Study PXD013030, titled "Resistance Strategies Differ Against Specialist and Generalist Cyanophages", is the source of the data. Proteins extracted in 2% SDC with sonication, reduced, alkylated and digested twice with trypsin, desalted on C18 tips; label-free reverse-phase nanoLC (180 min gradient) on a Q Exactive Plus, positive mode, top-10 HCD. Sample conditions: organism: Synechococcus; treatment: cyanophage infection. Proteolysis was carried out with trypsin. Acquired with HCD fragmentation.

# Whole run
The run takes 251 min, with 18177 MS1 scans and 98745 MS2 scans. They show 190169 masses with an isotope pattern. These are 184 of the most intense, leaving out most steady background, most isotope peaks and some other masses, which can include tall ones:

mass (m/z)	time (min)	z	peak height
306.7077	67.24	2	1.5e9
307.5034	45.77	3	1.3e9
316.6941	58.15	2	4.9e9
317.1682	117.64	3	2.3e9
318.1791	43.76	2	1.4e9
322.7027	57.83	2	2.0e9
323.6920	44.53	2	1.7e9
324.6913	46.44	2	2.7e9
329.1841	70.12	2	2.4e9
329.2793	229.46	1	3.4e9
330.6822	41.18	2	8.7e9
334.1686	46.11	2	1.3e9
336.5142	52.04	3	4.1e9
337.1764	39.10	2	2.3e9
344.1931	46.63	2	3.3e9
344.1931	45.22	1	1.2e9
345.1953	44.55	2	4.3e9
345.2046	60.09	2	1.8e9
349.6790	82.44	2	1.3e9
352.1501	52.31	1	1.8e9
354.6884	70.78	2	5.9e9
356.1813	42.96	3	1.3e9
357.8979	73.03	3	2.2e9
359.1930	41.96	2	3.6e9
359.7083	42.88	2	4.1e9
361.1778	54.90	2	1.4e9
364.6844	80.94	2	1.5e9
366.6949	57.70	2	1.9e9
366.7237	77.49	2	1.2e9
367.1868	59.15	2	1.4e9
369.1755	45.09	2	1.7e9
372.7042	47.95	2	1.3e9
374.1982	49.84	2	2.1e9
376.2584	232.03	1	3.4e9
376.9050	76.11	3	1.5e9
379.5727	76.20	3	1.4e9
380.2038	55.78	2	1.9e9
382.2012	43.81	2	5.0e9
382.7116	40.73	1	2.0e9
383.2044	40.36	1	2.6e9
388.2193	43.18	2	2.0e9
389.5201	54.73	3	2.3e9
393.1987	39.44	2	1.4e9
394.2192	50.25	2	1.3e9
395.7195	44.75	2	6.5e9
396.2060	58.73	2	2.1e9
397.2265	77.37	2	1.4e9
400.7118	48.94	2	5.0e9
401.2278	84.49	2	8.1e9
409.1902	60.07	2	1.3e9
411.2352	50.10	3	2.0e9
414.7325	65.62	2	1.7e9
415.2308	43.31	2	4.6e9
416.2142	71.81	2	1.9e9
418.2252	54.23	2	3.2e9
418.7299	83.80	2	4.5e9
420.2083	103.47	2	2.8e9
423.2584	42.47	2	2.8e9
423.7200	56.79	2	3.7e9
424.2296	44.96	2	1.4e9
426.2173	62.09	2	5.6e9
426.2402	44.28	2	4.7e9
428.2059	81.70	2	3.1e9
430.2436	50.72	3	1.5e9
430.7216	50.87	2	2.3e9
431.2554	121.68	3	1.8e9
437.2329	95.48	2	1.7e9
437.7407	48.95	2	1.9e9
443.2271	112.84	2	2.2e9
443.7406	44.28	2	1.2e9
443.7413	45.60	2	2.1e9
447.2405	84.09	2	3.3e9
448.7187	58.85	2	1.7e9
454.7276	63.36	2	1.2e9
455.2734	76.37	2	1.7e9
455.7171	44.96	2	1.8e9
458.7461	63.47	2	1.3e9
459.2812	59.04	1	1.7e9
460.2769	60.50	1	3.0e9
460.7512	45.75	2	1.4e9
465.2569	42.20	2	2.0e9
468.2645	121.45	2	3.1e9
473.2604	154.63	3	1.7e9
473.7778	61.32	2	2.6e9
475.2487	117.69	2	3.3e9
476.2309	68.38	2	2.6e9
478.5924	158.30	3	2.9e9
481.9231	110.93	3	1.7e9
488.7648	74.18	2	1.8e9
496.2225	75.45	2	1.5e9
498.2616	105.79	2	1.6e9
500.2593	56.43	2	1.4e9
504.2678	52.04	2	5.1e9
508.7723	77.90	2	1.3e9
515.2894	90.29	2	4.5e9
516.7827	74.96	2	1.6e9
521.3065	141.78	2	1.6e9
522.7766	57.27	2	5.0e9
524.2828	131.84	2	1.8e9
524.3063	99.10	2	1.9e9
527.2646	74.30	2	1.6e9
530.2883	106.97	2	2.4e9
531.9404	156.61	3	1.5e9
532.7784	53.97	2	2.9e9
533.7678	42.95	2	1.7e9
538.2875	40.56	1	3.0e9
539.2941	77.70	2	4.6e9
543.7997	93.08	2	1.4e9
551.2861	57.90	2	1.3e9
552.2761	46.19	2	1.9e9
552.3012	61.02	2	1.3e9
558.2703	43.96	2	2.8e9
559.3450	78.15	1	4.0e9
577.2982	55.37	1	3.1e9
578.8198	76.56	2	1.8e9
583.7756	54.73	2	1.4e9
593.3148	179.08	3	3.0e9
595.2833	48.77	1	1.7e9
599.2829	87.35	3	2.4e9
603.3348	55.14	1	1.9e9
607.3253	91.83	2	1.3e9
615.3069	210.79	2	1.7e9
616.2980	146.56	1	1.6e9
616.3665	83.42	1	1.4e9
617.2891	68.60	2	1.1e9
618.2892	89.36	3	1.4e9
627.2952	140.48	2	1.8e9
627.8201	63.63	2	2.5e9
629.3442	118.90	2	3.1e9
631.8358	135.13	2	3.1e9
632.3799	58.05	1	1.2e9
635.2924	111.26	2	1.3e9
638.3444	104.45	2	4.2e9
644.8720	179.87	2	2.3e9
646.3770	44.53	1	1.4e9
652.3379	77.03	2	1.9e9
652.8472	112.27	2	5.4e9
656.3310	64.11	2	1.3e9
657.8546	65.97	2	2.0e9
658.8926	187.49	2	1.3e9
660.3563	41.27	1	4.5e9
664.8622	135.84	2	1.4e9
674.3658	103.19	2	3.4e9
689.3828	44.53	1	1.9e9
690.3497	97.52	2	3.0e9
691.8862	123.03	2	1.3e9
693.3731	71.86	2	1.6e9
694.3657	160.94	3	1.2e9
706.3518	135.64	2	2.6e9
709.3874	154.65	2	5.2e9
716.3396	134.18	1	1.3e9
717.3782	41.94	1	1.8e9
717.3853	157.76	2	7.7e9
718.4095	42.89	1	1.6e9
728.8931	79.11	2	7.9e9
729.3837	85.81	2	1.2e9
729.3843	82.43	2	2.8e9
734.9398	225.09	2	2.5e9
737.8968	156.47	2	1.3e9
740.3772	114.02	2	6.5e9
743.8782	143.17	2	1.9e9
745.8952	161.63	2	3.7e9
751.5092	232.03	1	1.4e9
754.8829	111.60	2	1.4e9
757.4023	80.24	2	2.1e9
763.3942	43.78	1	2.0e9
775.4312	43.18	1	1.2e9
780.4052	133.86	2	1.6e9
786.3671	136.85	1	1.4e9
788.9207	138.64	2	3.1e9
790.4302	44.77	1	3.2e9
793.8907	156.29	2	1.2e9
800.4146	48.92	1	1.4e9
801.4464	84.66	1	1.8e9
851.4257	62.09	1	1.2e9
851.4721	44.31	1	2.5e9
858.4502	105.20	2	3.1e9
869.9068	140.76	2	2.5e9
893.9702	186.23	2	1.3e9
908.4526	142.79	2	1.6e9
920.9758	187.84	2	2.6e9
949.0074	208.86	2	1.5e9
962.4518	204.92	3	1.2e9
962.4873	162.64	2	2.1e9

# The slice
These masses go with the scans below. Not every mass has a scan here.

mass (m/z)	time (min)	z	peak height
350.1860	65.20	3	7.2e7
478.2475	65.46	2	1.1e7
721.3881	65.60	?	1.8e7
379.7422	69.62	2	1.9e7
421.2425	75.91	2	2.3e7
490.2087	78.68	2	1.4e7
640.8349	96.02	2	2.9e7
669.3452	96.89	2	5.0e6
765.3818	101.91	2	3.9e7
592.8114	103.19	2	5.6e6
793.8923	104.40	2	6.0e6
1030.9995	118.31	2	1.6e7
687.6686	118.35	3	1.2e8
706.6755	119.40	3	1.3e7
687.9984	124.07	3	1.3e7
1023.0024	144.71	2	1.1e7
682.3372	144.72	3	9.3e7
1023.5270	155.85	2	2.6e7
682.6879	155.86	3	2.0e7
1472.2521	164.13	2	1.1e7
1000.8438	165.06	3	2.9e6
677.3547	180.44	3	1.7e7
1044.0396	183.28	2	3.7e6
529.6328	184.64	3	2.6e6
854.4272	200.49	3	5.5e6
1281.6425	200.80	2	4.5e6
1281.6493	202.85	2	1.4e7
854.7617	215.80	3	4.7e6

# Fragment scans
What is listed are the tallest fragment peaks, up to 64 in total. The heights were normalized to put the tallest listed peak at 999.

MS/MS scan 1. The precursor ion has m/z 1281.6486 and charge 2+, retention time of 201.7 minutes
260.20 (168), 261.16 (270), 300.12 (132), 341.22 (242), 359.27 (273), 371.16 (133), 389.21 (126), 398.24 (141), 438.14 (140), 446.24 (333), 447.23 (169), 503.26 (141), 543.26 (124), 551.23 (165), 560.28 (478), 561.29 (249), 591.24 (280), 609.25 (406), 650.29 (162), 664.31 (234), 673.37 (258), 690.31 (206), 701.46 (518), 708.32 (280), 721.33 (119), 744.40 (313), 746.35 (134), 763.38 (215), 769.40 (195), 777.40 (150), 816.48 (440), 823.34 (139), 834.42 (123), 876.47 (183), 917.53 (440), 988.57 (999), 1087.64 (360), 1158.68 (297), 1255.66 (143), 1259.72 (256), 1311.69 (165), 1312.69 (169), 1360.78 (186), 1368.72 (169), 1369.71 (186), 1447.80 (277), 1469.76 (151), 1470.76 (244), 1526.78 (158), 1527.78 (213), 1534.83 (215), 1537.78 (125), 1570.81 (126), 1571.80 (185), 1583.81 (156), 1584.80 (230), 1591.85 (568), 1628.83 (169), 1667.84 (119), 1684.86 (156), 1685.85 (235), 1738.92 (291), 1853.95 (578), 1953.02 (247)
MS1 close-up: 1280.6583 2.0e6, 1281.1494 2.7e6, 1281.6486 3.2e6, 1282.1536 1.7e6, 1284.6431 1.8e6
Candidates:
1. DTTAGYVDFGSSTTAVATN[Deamidated]GATIVLK with an M+1 precursor | 90%
Fragment assignments: y2 (260.20), b3-H2O (300.12), y3 (359.27), b4-H2O (371.16), b6-H2O (591.24), b6 (609.25), b7-H2O (690.31), y7 (701.46), b7 (708.32), y8 (816.48), b8 (823.34), y9 (917.53), y10 (988.57), y11 (1087.64), y12 (1158.68), y13 (1259.72), y14 (1360.78), y15 (1447.80), y16 (1534.83), y17 (1591.85), y18 (1738.92), y19 (1853.95), y20 (1953.02)

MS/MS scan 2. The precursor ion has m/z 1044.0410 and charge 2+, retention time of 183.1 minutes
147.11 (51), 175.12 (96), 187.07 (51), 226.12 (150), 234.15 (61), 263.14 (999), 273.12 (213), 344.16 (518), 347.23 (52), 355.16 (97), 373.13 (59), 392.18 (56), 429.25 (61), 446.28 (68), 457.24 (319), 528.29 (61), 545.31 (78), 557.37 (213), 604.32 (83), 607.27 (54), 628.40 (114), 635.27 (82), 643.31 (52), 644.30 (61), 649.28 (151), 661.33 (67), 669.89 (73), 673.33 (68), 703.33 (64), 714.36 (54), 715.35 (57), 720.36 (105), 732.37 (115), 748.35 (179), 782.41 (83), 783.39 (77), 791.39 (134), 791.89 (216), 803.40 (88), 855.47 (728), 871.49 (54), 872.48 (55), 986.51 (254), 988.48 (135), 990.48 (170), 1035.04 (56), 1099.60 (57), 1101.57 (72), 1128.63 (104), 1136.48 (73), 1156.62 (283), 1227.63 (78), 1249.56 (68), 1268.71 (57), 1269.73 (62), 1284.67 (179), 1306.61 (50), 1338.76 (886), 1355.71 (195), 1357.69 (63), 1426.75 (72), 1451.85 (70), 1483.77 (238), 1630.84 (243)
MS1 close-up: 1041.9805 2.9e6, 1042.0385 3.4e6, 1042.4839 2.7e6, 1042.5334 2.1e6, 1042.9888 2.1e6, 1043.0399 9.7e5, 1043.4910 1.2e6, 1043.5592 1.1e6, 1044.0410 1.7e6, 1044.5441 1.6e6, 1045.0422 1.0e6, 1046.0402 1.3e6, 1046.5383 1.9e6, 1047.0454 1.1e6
Candidates:
1. [Carbamidomethyl]-SQAIFGAAQGLMPGGVSSPVR | 60%
Fragment assignments: y1 (175.12), b2 (273.12), b3 (344.16), a4 (429.25), b4 (457.24), y5 (545.31), b6-NH3 (644.30), b6 (661.33), b7-H2O (714.36), b7-NH3 (715.35), b7 (732.37), b8 (803.40), y9 (855.47), y10 (986.51), b10 (988.48), precursor-H2O²⁺ (1035.04), y11 (1099.60), b11 (1101.57), y12 (1156.62), y13 (1284.67), y14 (1355.71), y15 (1426.75), y16 (1483.77), y17 (1630.84)

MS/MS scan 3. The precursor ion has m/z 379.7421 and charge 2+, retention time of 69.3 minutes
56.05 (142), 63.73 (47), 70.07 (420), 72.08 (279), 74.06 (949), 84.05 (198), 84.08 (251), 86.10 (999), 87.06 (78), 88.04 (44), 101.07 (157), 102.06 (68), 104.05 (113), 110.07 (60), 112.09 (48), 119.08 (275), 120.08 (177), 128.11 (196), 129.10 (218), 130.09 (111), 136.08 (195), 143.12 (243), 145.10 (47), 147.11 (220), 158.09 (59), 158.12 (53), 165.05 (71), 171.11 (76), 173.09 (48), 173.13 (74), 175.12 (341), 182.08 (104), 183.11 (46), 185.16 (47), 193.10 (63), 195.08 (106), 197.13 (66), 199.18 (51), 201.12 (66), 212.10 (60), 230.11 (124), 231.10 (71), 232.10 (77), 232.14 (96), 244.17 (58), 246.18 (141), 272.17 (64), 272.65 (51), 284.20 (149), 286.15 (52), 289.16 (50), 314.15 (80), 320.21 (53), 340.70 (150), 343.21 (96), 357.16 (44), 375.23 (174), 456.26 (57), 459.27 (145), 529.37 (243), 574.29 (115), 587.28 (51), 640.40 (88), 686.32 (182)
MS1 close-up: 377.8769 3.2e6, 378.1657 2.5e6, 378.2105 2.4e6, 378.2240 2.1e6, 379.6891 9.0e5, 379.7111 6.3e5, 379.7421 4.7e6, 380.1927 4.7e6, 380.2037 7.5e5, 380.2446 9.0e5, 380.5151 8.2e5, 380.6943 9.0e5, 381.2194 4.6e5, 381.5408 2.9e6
Candidates:
1. TQGLLVK | 85%
Fragment assignments: imm V (72.08), a1 (74.06), imm Q-NH3 (84.05), imm K-NH3 (84.08), imm L/I (86.10), imm Q (101.07), y1-H2O (129.10), y1-NH3 (130.09), y1 (147.11), b2-H2O (212.10), b2 (230.11), y2 (246.18), int(GLL) (284.20), y5 (529.37), y6-NH3 (640.40)

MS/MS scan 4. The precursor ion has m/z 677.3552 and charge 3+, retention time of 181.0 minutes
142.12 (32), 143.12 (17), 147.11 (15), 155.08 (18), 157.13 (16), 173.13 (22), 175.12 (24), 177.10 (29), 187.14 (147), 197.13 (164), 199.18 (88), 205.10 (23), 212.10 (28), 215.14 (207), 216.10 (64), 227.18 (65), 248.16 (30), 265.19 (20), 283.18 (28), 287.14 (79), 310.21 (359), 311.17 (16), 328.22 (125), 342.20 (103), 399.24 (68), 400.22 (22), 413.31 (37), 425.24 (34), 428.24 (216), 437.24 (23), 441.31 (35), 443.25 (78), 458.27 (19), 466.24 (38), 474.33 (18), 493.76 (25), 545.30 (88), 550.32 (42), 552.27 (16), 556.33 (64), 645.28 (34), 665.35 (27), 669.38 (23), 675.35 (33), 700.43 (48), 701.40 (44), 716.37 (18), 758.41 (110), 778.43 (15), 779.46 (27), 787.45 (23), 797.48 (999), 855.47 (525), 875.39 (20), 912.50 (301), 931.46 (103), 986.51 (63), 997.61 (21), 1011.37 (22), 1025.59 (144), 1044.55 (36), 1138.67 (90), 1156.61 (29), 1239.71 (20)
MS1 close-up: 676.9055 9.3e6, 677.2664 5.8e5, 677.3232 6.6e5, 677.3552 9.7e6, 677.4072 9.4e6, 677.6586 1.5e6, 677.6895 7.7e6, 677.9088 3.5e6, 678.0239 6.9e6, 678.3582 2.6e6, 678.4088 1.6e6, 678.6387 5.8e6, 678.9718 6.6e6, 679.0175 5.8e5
Candidates:
1. SQAIFGAAQGLMPGGVSSPVR | 99%
Fragment assignments: y1 (175.12), int(PGG) (212.10), b2 (216.10), b3 (287.14), int(PGGV) (311.17), b4 (400.22), y9²⁺ (428.24), y4 (458.27), y10²⁺ (493.76), y5 (545.30), b7 (675.35), y8 (758.41), y9 (855.47), b10 (931.46), y10 (986.51), b11 (1044.55), y12 (1156.61)

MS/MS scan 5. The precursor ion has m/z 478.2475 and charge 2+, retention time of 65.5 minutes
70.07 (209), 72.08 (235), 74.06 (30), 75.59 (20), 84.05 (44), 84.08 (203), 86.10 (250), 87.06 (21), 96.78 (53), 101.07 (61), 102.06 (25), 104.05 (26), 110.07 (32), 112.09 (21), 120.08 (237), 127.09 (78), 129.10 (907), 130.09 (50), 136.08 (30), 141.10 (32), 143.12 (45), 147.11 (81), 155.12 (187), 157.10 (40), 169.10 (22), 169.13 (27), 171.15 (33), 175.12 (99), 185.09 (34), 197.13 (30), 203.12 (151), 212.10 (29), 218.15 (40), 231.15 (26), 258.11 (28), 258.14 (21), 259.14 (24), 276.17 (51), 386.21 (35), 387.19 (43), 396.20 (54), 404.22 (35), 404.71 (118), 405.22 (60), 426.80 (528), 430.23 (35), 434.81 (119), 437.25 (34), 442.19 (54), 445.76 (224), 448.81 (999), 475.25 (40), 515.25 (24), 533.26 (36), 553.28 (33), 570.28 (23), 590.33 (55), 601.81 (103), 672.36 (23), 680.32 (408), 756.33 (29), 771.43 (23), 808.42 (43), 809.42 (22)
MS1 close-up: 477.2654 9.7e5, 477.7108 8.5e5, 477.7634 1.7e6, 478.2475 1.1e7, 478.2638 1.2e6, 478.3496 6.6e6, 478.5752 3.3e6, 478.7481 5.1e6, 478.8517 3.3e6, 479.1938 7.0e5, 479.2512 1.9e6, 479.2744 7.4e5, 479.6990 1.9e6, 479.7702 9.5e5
Candidates:
1. FKFEQEK | 99%
Fragment assignments: imm E-H2O (84.05), imm K-NH3 (84.08), imm Q (101.07), imm E (102.06), imm F (120.08), y1-H2O (129.10), y1-NH3 (130.09), y1 (147.11), y2-H2O (258.14), b2-NH3 (259.14), b2 (276.17), y3-H2O (386.21), y3-NH3 (387.19), y6-NH3²⁺ (396.20), y3 (404.22), y6²⁺ (404.71), y4-H2O (515.25), y4 (533.26), y5 (680.32), y6 (808.42)

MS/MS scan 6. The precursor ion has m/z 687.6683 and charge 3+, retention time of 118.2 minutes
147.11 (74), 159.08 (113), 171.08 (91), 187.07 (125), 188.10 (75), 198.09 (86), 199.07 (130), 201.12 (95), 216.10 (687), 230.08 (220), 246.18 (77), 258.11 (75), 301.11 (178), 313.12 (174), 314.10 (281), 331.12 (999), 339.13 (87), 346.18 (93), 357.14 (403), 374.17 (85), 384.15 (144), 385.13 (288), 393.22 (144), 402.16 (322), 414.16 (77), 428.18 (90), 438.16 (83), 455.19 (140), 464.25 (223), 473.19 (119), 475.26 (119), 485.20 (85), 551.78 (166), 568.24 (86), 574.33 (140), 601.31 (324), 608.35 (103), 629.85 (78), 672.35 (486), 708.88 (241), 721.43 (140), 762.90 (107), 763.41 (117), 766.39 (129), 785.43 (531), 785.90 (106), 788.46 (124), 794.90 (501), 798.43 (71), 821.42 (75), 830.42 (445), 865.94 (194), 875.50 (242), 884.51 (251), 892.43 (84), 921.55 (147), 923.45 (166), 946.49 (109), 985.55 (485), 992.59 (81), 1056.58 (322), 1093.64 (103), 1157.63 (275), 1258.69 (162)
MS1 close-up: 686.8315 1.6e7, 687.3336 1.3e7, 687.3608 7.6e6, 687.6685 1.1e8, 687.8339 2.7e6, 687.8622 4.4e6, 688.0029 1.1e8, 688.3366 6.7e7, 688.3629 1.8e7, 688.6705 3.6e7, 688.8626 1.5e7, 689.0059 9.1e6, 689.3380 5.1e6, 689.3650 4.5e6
Candidates:
1. TNDAAGDGTTTATVLAHAM[Oxidation]VK | 99%
Fragment assignments: y1 (147.11), int(GT) (159.08), int(DA) (187.07), a2 (188.10), b2-H2O (198.09), b2-NH3 (199.07), int(TV) (201.12), b2 (216.10), int(ND) (230.08), y2 (246.18), int(DAA) (258.11), int(NDA) (301.11), b3-H2O (313.12), b3-NH3 (314.10), b3 (331.12), a4 (374.17), b4-H2O (384.15), b4-NH3 (385.13), y3 (393.22), b4 (402.16), b5-H2O (455.19), y4 (464.25), b5 (473.19), y5 (601.31), y6-CH4SO (608.35), y12²⁺ (629.85), y6 (672.35), y14²⁺ (708.88), y7-CH4SO (721.43), y16-CH4SO²⁺ (762.90), y16-CH4SO²⁺ isotope (763.41), y15²⁺ (766.39), y7 (785.43), y16-H2O²⁺ (785.90), y16²⁺ (794.90), y17-CH4SO²⁺ (798.43), y17-H2O²⁺ (821.42), y17²⁺ (830.42), y18²⁺ (865.94), y8 (884.51), y9-CH4SO (921.55), y19²⁺ (923.45), y9 (985.55), y10-CH4SO (992.59), y10 (1056.58), y11-CH4SO (1093.64), y11 (1157.63), y12 (1258.69)

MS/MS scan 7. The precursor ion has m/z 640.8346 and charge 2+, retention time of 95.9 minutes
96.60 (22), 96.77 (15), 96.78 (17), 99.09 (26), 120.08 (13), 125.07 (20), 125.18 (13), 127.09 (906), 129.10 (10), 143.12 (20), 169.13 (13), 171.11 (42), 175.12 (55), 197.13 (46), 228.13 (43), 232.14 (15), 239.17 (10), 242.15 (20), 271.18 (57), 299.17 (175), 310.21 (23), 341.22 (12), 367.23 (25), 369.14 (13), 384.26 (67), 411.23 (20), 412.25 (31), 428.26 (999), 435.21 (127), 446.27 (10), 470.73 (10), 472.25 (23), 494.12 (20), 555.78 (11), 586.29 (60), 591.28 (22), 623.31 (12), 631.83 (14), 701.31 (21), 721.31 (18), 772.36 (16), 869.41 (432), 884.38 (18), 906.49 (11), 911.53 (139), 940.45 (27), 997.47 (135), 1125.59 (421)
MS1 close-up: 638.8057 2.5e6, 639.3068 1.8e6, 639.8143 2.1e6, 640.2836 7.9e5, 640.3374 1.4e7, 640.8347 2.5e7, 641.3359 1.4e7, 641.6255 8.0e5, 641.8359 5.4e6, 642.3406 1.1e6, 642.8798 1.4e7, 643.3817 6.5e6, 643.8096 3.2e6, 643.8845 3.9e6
Candidates:
1. IGIGAPADNPAER | 99%
Fragment assignments: a2 (143.12), b2 (171.11), y1 (175.12), int(GIG) (228.13), int(IGA) (242.15), int(GIGA) (299.17), b4 (341.22), a5 (384.26), b5 (412.25), y8²⁺ (435.21), y9²⁺ (470.73), y4 (472.25), y11²⁺ (555.78), y5 (586.29), precursor-H2O²⁺ (631.83), y7 (772.36), y8 (869.41), y9 (940.45), y10 (997.47)

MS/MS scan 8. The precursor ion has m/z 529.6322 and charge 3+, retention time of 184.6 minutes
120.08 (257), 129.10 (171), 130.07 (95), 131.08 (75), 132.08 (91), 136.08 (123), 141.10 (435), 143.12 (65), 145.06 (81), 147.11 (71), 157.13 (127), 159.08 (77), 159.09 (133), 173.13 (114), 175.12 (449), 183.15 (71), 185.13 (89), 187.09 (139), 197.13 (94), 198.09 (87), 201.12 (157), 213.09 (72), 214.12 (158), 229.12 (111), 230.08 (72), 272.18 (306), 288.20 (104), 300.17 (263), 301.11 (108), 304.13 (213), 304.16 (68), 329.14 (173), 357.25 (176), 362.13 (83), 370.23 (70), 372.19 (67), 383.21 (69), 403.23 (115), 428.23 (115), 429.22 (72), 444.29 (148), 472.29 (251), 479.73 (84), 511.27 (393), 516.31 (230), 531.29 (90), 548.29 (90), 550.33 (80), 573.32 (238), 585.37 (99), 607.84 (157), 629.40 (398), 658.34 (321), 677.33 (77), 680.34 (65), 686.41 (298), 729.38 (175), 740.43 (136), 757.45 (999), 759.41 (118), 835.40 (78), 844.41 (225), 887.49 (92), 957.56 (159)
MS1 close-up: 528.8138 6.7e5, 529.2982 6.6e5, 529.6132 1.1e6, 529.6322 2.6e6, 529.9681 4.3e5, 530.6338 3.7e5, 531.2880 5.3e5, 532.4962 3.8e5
Candidates:
1. GSAAQTLSLALESPLK with an M+1 precursor | 99%
Fragment assignments: y1-H2O (129.10), b2 (145.06), y1 (147.11), b3-H2O (198.09), y3 (357.25), int(AAQT) (372.19), y5 (573.32), y6 (686.41), y7 (757.45), y9 (957.56)

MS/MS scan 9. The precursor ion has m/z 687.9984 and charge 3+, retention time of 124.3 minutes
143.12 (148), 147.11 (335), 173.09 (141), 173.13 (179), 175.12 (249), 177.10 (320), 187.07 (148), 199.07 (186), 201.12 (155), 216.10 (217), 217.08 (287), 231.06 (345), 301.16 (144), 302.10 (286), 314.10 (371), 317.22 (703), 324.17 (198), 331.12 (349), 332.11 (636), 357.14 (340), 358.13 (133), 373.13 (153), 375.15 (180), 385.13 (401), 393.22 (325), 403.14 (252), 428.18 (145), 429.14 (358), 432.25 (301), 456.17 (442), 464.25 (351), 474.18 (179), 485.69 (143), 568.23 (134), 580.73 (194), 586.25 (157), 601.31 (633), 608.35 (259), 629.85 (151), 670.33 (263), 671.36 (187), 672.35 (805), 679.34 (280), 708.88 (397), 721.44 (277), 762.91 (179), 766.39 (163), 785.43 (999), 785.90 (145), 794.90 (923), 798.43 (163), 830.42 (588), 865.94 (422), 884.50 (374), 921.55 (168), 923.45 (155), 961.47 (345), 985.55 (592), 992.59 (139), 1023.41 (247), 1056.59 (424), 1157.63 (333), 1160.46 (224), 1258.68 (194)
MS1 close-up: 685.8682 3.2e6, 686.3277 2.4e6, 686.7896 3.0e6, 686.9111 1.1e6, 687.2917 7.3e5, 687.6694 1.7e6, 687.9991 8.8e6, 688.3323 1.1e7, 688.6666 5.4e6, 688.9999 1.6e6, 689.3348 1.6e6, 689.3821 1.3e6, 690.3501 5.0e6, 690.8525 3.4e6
Compared with scan 6, the neutral mass is about 0.99 Da heavier. Recurring here: scan 6's y12, y12²⁺, y14²⁺, y15²⁺, y16²⁺, y17²⁺, y18²⁺ and y19²⁺. Moved by the same mass: scan 6's b2 to 217.08, b3 to 332.11, b4 to 403.14, b5 to 474.18.
Candidates:
1. TN[Deamidated]DAAGDGTTTATVLAHAM[Oxidation]VK | 95%
Fragment assignments: y1 (147.11), int(TA) (173.09), int(TV-CO) (173.13), int(DA) (187.07), b2-H2O (199.07), int(TV) (201.12), b2 (217.08), int(N[Deamidated]D) (231.06), y5²⁺ (301.16), int(N[Deamidated]DA) (302.10), b3-H2O (314.10), int(GDGT) (331.12), b3 (332.11), int(N[Deamidated]DAA) (373.13), a4 (375.15), b4-H2O (385.13), y3 (393.22), b4 (403.14), b5-H2O (456.17), y4 (464.25), b5 (474.18), y5 (601.31), y6-CH4SO (608.35), y12²⁺ (629.85), y13-H2O²⁺ (671.36), y6 (672.35), y14²⁺ (708.88), y7-CH4SO (721.44), y16-CH4SO²⁺ (762.91), y15²⁺ (766.39), y7 (785.43), y16-H2O²⁺ (785.90), y16²⁺ (794.90), y17-CH4SO²⁺ (798.43), y17²⁺ (830.42), y18²⁺ (865.94), y8 (884.50), y9-CH4SO (921.55), y19²⁺ (923.45), y9 (985.55), y10-CH4SO (992.59), y10 (1056.59), y11 (1157.63), b13-H2O (1160.46), y12 (1258.68)

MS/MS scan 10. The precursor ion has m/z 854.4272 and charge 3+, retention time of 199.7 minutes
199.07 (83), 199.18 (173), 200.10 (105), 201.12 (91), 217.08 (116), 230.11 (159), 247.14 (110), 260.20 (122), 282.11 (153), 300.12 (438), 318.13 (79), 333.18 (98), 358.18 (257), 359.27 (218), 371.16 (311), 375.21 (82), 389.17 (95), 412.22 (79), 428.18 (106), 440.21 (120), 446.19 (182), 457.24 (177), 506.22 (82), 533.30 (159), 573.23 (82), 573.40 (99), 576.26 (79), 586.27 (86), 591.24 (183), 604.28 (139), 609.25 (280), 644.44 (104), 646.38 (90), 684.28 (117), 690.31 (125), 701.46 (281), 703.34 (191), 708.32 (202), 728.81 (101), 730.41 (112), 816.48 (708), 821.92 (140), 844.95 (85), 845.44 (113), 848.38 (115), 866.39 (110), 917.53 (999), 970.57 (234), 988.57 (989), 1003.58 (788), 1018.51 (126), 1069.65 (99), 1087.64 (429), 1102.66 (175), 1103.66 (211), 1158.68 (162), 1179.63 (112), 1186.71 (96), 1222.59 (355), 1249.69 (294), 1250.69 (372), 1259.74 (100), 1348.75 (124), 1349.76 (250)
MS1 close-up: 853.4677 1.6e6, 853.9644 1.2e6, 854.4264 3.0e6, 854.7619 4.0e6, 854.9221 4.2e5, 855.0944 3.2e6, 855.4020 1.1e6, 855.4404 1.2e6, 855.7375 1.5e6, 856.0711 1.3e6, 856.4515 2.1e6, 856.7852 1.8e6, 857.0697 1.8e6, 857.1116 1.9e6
Candidates:
1. DTTAGYVDFGSSTTAVATN[Deamidated]GATIVLK | 99%
Fragment assignments: b2-H2O (199.07), b2 (217.08), int(TAG) (230.11), y2 (260.20), b3-H2O (300.12), b3 (318.13), y3 (359.27), b4-H2O (371.16), b4 (389.17), b5-H2O (428.18), b5 (446.19), y5 (573.40), b6-H2O (591.24), b6 (609.25), y6 (644.44), b7-H2O (690.31), y7 (701.46), b7 (708.32), y8 (816.48), y9 (917.53), y10 (988.57), y11 (1087.64), y12 (1158.68), y13 (1259.74)

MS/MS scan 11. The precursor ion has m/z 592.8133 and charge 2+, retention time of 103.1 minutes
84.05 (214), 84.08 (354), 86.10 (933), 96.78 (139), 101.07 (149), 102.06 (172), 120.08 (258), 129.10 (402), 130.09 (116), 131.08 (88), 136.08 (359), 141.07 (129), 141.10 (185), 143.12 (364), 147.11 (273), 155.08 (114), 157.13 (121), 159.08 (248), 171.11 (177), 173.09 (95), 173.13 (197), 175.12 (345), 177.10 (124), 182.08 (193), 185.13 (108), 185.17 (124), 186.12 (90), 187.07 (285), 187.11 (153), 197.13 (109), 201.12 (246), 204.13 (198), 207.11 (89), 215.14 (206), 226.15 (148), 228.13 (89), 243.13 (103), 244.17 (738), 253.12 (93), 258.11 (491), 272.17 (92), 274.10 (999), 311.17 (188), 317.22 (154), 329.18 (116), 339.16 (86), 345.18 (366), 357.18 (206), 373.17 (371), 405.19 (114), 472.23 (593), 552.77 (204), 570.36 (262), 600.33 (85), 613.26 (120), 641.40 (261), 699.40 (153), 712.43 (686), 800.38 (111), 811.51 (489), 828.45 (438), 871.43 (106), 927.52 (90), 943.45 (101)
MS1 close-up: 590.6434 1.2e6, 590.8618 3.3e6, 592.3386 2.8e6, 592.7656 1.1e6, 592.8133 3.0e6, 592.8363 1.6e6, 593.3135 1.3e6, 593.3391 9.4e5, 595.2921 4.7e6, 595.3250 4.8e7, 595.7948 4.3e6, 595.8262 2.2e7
Candidates:
1. ADAVEVQLDPK | 99%
Fragment assignments: imm E-H2O (84.05), imm K-NH3 (84.08), imm L/I (86.10), imm Q (101.07), imm E (102.06), y1-H2O (129.10), y1-NH3 (130.09), y1 (147.11), a2 (159.08), b2 (187.07), y2-H2O (226.15), y2 (244.17), b3 (258.11), a4 (329.18), b4-H2O (339.16), b4 (357.18), y6 (699.40), y7 (828.45), y8 (927.52)

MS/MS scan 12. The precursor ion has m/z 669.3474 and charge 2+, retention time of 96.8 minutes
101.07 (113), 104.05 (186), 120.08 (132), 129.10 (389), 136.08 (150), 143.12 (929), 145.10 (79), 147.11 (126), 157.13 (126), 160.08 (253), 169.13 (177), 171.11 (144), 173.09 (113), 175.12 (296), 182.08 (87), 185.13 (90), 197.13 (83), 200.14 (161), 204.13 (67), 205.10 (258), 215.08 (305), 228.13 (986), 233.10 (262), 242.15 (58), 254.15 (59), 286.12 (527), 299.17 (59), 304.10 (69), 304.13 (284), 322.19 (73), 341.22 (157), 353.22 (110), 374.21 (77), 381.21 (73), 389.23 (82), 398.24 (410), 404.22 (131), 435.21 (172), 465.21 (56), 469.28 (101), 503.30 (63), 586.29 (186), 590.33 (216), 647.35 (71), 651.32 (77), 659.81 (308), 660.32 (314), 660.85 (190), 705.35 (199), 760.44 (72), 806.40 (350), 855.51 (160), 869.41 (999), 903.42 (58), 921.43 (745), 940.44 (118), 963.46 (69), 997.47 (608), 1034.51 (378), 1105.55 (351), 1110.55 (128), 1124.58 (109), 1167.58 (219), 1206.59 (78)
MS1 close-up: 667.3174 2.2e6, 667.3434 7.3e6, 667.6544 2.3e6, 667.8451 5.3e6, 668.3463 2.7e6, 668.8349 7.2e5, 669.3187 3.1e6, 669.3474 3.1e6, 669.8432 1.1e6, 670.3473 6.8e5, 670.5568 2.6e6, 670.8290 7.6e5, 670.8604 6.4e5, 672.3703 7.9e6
Against scan 7, the neutral mass is about 57.03 Da heavier. The peaks in common include scan 7's y1, y5, y8, y8²⁺, y9 and y10. Moved by the same mass: that scan's b2 to 228.13, b4 to 398.24, b5 to 469.28.
Candidates:
1. [Carbamidomethyl]-IGIGAPADNPAER | 85%
Fragment assignments: a1 (143.12), b1 (171.11), y1 (175.12), a2 (200.14), b2 (228.13), int(IGA) (242.15), int(GIGA) (299.17), b3 (341.22), b4 (398.24), y8²⁺ (435.21), b5 (469.28), y5 (586.29), y8 (869.41), y9 (940.44), y10 (997.47), y11 (1110.55), y12 (1167.58)

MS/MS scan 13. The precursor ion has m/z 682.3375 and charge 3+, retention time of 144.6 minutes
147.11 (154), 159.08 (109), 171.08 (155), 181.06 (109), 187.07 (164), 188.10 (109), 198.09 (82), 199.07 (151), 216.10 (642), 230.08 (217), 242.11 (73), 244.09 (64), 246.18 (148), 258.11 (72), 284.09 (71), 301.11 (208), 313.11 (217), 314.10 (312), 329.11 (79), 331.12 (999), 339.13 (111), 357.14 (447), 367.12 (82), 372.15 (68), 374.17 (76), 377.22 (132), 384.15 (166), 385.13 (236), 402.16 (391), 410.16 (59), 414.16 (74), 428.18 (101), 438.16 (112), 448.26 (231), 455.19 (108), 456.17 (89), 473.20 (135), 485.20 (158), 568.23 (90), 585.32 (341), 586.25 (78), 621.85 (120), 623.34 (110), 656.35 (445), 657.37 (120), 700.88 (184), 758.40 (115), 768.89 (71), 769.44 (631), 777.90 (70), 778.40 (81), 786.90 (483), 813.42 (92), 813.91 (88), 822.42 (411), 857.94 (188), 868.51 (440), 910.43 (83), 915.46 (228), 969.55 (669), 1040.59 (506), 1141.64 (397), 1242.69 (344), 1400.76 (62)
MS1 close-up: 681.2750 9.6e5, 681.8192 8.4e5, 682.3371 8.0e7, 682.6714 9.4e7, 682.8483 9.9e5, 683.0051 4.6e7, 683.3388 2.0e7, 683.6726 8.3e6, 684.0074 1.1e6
Against scan 6, this peptide measures about 15.99 Da lighter. The peaks in common include that scan's b2, b3, b4, b5, y1 and y2. Moved by the same mass: that scan's y3 to 377.22, y4 to 448.26, y5 to 585.32, y6 to 656.35, y7 to 769.44.
Candidates:
1. TNDAAGDGTTTATVLAHAMVK | 99%
Fragment assignments: y1 (147.11), int(GT) (159.08), int(DA) (187.07), a2 (188.10), b2-H2O (198.09), b2-NH3 (199.07), b2 (216.10), int(ND) (230.08), int(AGD) (244.09), y2 (246.18), int(DAA) (258.11), int(NDA) (301.11), b3-H2O (313.11), b3-NH3 (314.10), b3 (331.12), int(NDAA) (372.15), a4 (374.17), y3 (377.22), b4-H2O (384.15), b4-NH3 (385.13), b4 (402.16), y4 (448.26), b5-H2O (455.19), b5-NH3 (456.17), b5 (473.20), y5 (585.32), y12²⁺ (621.85), y6 (656.35), y14²⁺ (700.88), y15²⁺ (758.40), y7 (769.44), y16-H2O²⁺ (777.90), y16-H2O²⁺ isotope (778.40), y16²⁺ (786.90), y17-H2O²⁺ (813.42), y17-NH3²⁺ (813.91), y17²⁺ (822.42), y18²⁺ (857.94), y8 (868.51), y19²⁺ (915.46), y9 (969.55), y10 (1040.59), y11 (1141.64), y12 (1242.69), y14 (1400.76)

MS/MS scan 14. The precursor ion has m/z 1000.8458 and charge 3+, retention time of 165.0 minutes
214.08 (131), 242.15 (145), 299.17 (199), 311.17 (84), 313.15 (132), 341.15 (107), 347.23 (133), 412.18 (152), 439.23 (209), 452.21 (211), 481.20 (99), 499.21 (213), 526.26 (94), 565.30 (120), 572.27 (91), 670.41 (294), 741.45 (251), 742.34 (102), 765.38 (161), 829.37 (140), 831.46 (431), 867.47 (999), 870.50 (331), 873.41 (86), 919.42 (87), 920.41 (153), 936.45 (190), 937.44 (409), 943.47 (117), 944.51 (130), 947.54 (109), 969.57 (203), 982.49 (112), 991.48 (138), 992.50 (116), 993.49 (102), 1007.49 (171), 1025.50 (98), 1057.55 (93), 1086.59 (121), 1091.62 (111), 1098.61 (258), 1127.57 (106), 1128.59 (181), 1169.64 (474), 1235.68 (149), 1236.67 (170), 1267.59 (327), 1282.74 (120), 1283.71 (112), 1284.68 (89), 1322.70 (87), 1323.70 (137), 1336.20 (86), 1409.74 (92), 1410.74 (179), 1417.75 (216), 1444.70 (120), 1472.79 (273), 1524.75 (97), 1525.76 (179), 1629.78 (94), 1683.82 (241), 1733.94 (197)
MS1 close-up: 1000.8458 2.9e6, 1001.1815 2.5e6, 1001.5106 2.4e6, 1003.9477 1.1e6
Candidates:
1. [Carbamidomethyl]-SSVPNEASPVNQPPEQIAEVEAPVVEVK | 35%
Fragment assignments: b2-H2O (214.08), int(VPN) (311.17), b3-H2O (313.15), int(PNE) (341.15), int(PNEA) (412.18), int(PVNQ) (439.23), int(QPPE) (452.21), int(PNEAS) (499.21), int(PPEQI) (565.30), y6 (670.41), y7 (741.45), b7 (742.34), b8 (829.37), y16²⁺ (867.47), y8 (870.50), y9 (969.57), b10-H2O (1007.49), b10 (1025.50), y20²⁺ (1086.59), y10 (1098.61), y11 (1169.64), b12 (1267.59), y12 (1282.74), y16 (1733.94)

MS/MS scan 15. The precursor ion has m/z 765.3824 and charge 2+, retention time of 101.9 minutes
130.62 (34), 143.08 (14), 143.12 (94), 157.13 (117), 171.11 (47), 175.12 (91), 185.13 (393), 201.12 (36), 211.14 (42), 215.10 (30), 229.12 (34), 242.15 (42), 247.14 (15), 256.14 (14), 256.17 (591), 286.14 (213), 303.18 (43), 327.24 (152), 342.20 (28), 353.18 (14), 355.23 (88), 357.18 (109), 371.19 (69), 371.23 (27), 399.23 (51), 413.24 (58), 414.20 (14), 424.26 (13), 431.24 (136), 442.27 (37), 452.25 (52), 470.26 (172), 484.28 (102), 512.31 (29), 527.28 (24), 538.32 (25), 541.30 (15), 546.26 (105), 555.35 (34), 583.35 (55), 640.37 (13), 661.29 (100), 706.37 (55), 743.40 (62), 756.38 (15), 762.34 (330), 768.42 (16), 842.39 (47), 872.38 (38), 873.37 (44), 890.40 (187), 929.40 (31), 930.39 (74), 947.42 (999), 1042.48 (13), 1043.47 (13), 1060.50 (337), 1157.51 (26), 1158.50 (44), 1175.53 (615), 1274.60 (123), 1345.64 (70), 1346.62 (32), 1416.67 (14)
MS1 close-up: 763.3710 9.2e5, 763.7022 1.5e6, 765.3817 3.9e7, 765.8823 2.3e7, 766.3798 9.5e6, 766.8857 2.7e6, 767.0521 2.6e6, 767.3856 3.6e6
Candidates:
1. LAAVDLGQTDDQQR | 99%
Fragment assignments: int(AA) (143.08), int(AV-CO) (143.12), a2 (157.13), int(AV) (171.11), y1 (175.12), b2 (185.13), int(DL-CO) (201.12), int(VD) (215.10), int(DL) (229.12), int(AAV) (242.15), b3 (256.17), int(AVD) (286.14), y2 (303.18), a4 (327.24), b4 (355.23), int(AAVD) (357.18), y3 (431.24), a5 (442.27), b5-H2O (452.25), b5 (470.26), y4 (546.26), a6 (555.35), b6 (583.35), b7 (640.37), y5 (661.29), precursor-H2O²⁺ (756.38), y6 (762.34), y7-H2O (872.38), y7-NH3 (873.37), y7 (890.40), y8-NH3 (930.39), y8 (947.42), y9-H2O (1042.48), y9-NH3 (1043.47), y9 (1060.50), y10-H2O (1157.51), y10-NH3 (1158.50), y10 (1175.53), y11 (1274.60), y12 (1345.64), y13 (1416.67)

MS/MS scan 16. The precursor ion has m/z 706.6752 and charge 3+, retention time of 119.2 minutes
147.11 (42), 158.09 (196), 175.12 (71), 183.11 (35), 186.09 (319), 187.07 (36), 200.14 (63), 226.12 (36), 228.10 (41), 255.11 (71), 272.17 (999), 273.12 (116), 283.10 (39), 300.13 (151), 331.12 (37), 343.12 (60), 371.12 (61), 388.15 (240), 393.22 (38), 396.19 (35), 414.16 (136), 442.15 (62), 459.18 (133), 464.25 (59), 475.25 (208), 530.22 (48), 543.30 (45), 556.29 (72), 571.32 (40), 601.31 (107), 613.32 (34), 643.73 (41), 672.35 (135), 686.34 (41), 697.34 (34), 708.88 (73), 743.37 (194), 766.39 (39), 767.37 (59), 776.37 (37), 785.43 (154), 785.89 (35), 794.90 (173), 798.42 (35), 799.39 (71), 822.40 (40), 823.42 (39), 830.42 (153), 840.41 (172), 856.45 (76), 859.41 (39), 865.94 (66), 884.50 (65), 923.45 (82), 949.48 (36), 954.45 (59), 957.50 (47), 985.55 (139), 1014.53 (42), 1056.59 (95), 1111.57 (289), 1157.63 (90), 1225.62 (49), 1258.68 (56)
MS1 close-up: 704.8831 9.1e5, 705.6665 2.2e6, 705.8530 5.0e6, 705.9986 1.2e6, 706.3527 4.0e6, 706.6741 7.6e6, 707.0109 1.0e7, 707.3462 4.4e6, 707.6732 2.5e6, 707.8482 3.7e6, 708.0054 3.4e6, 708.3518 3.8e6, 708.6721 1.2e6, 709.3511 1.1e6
Relative to scan 6, this peptide measures about 57.02 Da heavier. Shared peaks include that scan's y11, y12, y14²⁺, y15²⁺, y16²⁺, y17²⁺, y18²⁺ and y19²⁺. Shifted by that mass: that scan's b2 to 273.12, b3 to 388.15, b4 to 459.18, b5 to 530.22.
Candidates:
1. [Carbamidomethyl]-TNDAAGDGTTTATVLAHAM[Oxidation]VK | 70%
Fragment assignments: y1 (147.11), b2-H2O (255.11), b2 (273.12), int(GDGT) (331.12), b3-NH3 (371.12), b3 (388.15), y3 (393.22), b4-NH3 (442.15), b4 (459.18), y4 (464.25), b5 (530.22), y5 (601.31), y6 (672.35), y14²⁺ (708.88), y15²⁺ (766.39), y7 (785.43), y16-H2O²⁺ (785.89), y16²⁺ (794.90), y17-CH4SO²⁺ (798.42), y17²⁺ (830.42), y18²⁺ (865.94), y8 (884.50), y19²⁺ (923.45), y9 (985.55), y10 (1056.59), y11 (1157.63), y12 (1258.68)

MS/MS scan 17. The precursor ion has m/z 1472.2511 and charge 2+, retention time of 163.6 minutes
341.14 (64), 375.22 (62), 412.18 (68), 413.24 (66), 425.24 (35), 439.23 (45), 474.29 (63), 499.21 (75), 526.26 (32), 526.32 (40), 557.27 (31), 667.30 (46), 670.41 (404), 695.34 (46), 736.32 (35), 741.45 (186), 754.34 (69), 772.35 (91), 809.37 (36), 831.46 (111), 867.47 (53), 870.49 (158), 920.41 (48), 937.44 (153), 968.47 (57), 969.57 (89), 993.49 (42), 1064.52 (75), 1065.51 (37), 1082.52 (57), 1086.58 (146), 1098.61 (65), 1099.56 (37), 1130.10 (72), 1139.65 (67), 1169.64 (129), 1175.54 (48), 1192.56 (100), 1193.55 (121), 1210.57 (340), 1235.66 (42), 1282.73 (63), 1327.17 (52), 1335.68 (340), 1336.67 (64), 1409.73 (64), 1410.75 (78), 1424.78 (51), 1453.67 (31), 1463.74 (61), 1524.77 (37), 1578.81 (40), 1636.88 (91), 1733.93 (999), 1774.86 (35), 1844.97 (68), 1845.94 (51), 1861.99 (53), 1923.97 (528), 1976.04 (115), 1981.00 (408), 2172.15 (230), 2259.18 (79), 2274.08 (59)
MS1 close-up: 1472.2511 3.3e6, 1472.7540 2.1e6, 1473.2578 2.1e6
Candidates:
1. SSVPNEASPVNQPPEQIAEVEAPVVEVK | 99%
Fragment assignments: int(PNE) (341.14), y3 (375.22), int(PNEA) (412.18), int(IAEV) (413.24), int(PVVE) (425.24), int(PVNQ) (439.23), y4 (474.29), int(PNEAS) (499.21), b7-H2O (667.30), y6 (670.41), y7 (741.45), b8-H2O (754.34), b8 (772.35), y16²⁺ (867.47), y8 (870.49), b10 (968.47), y9 (969.57), b11 (1082.52), y20²⁺ (1086.58), y10 (1098.61), y21²⁺ (1130.10), y11 (1169.64), b12-H2O (1192.56), b12-NH3 (1193.55), b12 (1210.57), y12 (1282.73), y25-NH3²⁺ (1327.17), y25²⁺ (1335.68), precursor-NH3²⁺ (1463.74), y15 (1636.88), y16 (1733.93), b17 (1774.86), y17-NH3 (1844.97), y17 (1861.99), y18 (1976.04), y20 (2172.15), y21 (2259.18), b22 (2274.08)

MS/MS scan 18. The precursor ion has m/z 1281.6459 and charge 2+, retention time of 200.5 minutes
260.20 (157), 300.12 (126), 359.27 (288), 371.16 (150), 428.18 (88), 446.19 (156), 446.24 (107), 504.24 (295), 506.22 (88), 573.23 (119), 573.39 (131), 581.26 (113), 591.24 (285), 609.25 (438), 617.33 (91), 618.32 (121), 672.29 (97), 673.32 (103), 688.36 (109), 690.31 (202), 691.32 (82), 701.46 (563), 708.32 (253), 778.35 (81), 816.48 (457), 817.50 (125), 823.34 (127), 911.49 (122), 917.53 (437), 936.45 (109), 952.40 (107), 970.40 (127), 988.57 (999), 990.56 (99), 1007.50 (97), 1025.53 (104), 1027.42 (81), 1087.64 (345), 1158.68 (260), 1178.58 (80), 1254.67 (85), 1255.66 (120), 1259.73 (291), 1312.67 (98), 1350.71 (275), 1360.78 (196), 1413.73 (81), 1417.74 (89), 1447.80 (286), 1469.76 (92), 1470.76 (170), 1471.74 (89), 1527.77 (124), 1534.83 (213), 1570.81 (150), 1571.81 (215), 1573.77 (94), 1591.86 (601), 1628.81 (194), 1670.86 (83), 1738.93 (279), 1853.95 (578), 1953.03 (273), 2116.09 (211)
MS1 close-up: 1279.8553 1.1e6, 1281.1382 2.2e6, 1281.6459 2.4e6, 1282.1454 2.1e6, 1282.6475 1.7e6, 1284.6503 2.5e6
Candidates:
1. DTTAGYVDFGSSTTAVATN[Deamidated]GATIVLK with an M+1 precursor | 90%
Fragment assignments: y2 (260.20), b3-H2O (300.12), y3 (359.27), b4-H2O (371.16), b5-H2O (428.18), b5 (446.19), y5 (573.39), a6 (581.26), b6-H2O (591.24), b6 (609.25), b7-H2O (690.31), y7 (701.46), b7 (708.32), y8 (816.48), b8 (823.34), y9 (917.53), b9-H2O (952.40), y10 (988.57), y11 (1087.64), y12 (1158.68), y13 (1259.73), y14 (1360.78), y15 (1447.80), y16 (1534.83), y17 (1591.86), y18 (1738.93), y19 (1853.95), y20 (1953.03), y21 (2116.09)

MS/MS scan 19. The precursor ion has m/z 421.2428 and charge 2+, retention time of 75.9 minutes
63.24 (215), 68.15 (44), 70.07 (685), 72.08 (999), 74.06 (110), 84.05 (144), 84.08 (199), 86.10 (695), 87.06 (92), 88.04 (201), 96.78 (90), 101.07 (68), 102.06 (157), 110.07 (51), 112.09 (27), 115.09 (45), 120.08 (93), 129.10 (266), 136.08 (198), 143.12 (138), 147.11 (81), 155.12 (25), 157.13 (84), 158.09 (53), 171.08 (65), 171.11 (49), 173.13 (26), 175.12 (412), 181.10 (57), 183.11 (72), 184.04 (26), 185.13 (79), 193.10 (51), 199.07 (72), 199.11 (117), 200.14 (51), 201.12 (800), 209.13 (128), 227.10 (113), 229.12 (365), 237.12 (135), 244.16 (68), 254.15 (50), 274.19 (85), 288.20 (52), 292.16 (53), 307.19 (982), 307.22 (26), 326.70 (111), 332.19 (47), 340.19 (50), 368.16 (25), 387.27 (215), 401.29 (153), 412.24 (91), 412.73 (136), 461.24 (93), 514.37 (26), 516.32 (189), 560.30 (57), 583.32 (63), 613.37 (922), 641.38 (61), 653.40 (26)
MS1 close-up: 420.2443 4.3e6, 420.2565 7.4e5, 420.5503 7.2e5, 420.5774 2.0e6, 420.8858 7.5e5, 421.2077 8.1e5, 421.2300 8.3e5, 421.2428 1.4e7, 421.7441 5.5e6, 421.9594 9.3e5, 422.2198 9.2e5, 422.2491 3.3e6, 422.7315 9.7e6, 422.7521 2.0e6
Candidates:
1. VEPELVR | 95%
Fragment assignments: imm P (70.07), imm V (72.08), imm E-H2O (84.05), imm L/I (86.10), imm E (102.06), imm R-NH3 (112.09), y1-NH3 (158.09), y1 (175.12), int(EP-CO) (199.11), a2 (201.12), int(EP) (227.10), b2 (229.12), y2 (274.19), y5²⁺ (307.19), int(PEL) (340.19), y3 (387.27), precursor-H2O²⁺ (412.24), precursor-NH3²⁺ (412.73), y4 (516.32), y5 (613.37)

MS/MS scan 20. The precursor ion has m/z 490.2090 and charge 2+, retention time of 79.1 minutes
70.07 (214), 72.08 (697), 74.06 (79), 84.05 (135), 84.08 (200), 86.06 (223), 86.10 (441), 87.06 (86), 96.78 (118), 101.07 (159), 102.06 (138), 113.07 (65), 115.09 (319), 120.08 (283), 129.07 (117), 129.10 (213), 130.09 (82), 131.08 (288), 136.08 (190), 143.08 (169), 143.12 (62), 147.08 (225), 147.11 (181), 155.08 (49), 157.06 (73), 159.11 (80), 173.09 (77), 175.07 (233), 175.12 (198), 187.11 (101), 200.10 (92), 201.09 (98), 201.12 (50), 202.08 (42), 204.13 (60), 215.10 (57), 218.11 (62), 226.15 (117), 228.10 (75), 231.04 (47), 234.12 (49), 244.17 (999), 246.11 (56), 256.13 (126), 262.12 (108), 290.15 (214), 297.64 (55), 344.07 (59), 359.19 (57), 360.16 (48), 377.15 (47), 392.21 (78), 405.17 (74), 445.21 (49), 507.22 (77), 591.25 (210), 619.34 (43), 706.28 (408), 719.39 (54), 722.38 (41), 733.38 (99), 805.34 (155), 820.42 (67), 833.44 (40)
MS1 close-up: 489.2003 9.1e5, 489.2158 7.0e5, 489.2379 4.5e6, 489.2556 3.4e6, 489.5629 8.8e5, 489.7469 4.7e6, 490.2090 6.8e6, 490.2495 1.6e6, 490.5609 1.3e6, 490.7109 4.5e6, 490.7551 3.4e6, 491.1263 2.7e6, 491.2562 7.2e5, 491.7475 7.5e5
Candidates:
1. SSVDWDDR | 99%
Fragment assignments: imm V (72.08), a2 (147.08), b2-H2O (157.06), b2 (175.07), y1 (175.12), b3-H2O (256.13), y2 (290.15), y3 (405.17), y4 (591.25), y5 (706.28), y6 (805.34)

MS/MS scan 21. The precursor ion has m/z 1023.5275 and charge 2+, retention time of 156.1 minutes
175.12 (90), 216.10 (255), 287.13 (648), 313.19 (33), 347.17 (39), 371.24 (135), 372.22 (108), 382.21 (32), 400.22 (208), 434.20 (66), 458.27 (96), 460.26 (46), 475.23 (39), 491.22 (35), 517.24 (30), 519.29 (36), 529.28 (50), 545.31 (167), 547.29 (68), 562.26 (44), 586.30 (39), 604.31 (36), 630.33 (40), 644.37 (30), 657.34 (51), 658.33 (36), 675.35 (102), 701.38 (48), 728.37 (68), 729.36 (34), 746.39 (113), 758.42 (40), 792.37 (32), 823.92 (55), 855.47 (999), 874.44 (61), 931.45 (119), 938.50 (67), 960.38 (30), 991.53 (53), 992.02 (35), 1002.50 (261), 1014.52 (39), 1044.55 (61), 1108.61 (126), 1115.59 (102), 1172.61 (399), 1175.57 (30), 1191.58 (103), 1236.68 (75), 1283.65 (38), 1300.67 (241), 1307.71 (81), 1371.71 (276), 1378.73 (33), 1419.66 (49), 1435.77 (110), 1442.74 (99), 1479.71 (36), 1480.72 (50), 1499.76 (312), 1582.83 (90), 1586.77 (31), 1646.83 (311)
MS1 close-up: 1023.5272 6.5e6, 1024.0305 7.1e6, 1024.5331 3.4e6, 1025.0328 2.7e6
Against scan 4, this peptide measures about 16.00 Da heavier. The peaks in common include that scan's b3, b4, b7, b11, y1, y4, y5 and y9. Shifted by that mass: scan 4's y10 to 1002.50, y12 to 1172.61.
Candidates:
1. SQAIFGAAQGLM[Oxidation]PGGVSSPVR | 99%
Fragment assignments: y1 (175.12), b2 (216.10), b3 (287.13), int(QAI) (313.19), int(FGAA) (347.17), y3 (371.24), a4 (372.22), b4-H2O (382.21), b4 (400.22), y4 (458.27), int(QAIF) (460.26), a5 (519.29), b5-H2O (529.28), y5 (545.31), b5 (547.29), b6-H2O (586.30), b6 (604.31), y6 (644.37), b7-H2O (657.34), b7-NH3 (658.33), b7 (675.35), b8-H2O (728.37), b8-NH3 (729.36), b8 (746.39), y17²⁺ (823.92), y9 (855.47), b9 (874.44), y10-CH4SO (938.50), precursor-CH4SO²⁺ (991.53), y10 (1002.50), precursor-H2O²⁺ (1014.52), b11 (1044.55), y12-CH4SO (1108.61), y11 (1115.59), y12 (1172.61), b12 (1191.58), y13-NH3 (1283.65), y13 (1300.67), y14-CH4SO (1307.71), y14 (1371.71), y16-CH4SO (1435.77), y15 (1442.74), y16 (1499.76), y17-CH4SO (1582.83), y17 (1646.83)

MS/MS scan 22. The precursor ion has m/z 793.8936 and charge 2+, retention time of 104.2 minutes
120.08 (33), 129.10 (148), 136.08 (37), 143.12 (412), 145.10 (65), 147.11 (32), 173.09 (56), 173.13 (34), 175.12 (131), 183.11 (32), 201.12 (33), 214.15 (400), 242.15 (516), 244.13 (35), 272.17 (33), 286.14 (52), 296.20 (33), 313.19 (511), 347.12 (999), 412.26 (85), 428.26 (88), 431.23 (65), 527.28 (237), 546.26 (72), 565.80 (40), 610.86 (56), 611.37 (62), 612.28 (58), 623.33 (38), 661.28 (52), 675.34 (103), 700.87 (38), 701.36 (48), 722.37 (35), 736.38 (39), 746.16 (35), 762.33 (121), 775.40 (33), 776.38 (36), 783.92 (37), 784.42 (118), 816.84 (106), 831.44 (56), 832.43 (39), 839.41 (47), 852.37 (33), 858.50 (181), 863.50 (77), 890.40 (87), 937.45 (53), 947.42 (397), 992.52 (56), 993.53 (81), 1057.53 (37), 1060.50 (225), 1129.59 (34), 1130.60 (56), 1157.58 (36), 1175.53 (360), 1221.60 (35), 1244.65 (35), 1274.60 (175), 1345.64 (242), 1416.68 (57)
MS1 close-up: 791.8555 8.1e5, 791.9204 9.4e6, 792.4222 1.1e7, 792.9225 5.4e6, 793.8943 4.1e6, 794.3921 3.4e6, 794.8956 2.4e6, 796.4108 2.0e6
Relative to scan 15, the neutral mass is about 57.02 Da heavier. Recurring here: that scan's y6, y7, y8, y9, y10, y11, y12 and y13. Shifted by that mass: that scan's b2 to 242.15, b3 to 313.19, b4 to 412.26, b5 to 527.28.
Candidates:
1. [Carbamidomethyl]-LAAVDLGQTDDQQR | 85%
Fragment assignments: a1 (143.12), y1 (175.12), a2 (214.15), b2 (242.15), int(AVD) (286.14), b3 (313.19), b4 (412.26), y3 (431.23), b5 (527.28), y4 (546.26), y5 (661.28), y6 (762.33), y7 (890.40), y8 (947.42), y9 (1060.50), y10 (1175.53), y11 (1274.60), y12 (1345.64), y13 (1416.68)

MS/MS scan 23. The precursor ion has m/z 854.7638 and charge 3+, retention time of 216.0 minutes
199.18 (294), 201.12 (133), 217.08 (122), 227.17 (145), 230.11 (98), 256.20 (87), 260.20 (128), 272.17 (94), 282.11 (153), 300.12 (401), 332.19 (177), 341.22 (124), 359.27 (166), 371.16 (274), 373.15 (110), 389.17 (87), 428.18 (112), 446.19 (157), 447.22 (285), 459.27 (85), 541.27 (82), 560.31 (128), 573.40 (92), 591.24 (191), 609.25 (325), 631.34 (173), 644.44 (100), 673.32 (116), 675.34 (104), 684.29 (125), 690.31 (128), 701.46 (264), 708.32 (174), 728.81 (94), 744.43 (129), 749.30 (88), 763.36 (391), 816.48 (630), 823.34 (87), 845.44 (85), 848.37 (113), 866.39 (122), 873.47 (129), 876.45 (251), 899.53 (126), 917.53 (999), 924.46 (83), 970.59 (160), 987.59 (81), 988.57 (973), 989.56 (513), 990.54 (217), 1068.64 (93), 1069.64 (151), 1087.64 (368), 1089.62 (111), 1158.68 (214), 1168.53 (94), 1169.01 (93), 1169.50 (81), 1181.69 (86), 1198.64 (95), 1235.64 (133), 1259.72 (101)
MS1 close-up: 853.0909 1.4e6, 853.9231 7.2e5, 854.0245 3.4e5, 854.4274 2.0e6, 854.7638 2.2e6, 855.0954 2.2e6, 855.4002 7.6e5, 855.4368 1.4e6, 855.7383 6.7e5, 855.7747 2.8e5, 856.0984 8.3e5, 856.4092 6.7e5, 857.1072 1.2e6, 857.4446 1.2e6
Candidates:
1. DTTAGYVDFGSSTTAVATN[Deamidated]GATIVLK with an M+1 precursor | 90%
Fragment assignments: b2 (217.08), int(TAG) (230.11), y2 (260.20), b3-H2O (300.12), y3 (359.27), b4-H2O (371.16), b4 (389.17), b5-H2O (428.18), b5 (446.19), y9²⁺ (459.27), y5 (573.40), b6-H2O (591.24), b6 (609.25), y6 (644.44), b7-H2O (690.31), y7 (701.46), b7 (708.32), y8 (816.48), b8 (823.34), y9-H2O (899.53), y9 (917.53), y10 (988.57), y11-H2O (1069.64), y11 (1087.64), y12 (1158.68), y13 (1259.72)

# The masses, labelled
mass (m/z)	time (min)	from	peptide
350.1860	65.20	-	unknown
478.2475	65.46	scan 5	FKFEQEK
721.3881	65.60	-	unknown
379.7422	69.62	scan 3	TQGLLVK
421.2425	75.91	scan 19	VEPELVR
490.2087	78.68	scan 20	SSVDWDDR
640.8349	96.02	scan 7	IGIGAPADNPAER
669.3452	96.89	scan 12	[Carbamidomethyl]-IGIGAPADNPAER
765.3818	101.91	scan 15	LAAVDLGQTDDQQR
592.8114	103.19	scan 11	ADAVEVQLDPK
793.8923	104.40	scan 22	[Carbamidomethyl]-LAAVDLGQTDDQQR
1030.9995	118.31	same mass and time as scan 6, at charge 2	TNDAAGDGTTTATVLAHAM[Oxidation]VK
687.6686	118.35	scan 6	TNDAAGDGTTTATVLAHAM[Oxidation]VK
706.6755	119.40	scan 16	[Carbamidomethyl]-TNDAAGDGTTTATVLAHAM[Oxidation]VK (uncertain)
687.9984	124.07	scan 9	TN[Deamidated]DAAGDGTTTATVLAHAM[Oxidation]VK
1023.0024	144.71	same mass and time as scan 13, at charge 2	TNDAAGDGTTTATVLAHAMVK
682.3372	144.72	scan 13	TNDAAGDGTTTATVLAHAMVK
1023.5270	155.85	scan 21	SQAIFGAAQGLM[Oxidation]PGGVSSPVR
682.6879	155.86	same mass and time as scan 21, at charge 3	SQAIFGAAQGLM[Oxidation]PGGVSSPVR
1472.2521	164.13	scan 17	SSVPNEASPVNQPPEQIAEVEAPVVEVK
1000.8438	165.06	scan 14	[Carbamidomethyl]-SSVPNEASPVNQPPEQIAEVEAPVVEVK (only a guess)
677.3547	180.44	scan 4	SQAIFGAAQGLMPGGVSSPVR
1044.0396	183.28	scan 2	[Carbamidomethyl]-SQAIFGAAQGLMPGGVSSPVR (uncertain)
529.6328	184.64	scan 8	GSAAQTLSLALESPLK with an M+1 precursor
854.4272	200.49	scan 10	DTTAGYVDFGSSTTAVATN[Deamidated]GATIVLK
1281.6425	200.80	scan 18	DTTAGYVDFGSSTTAVATN[Deamidated]GATIVLK with an M+1 precursor
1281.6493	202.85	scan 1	DTTAGYVDFGSSTTAVATN[Deamidated]GATIVLK with an M+1 precursor
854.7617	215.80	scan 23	DTTAGYVDFGSSTTAVATN[Deamidated]GATIVLK with an M+1 precursor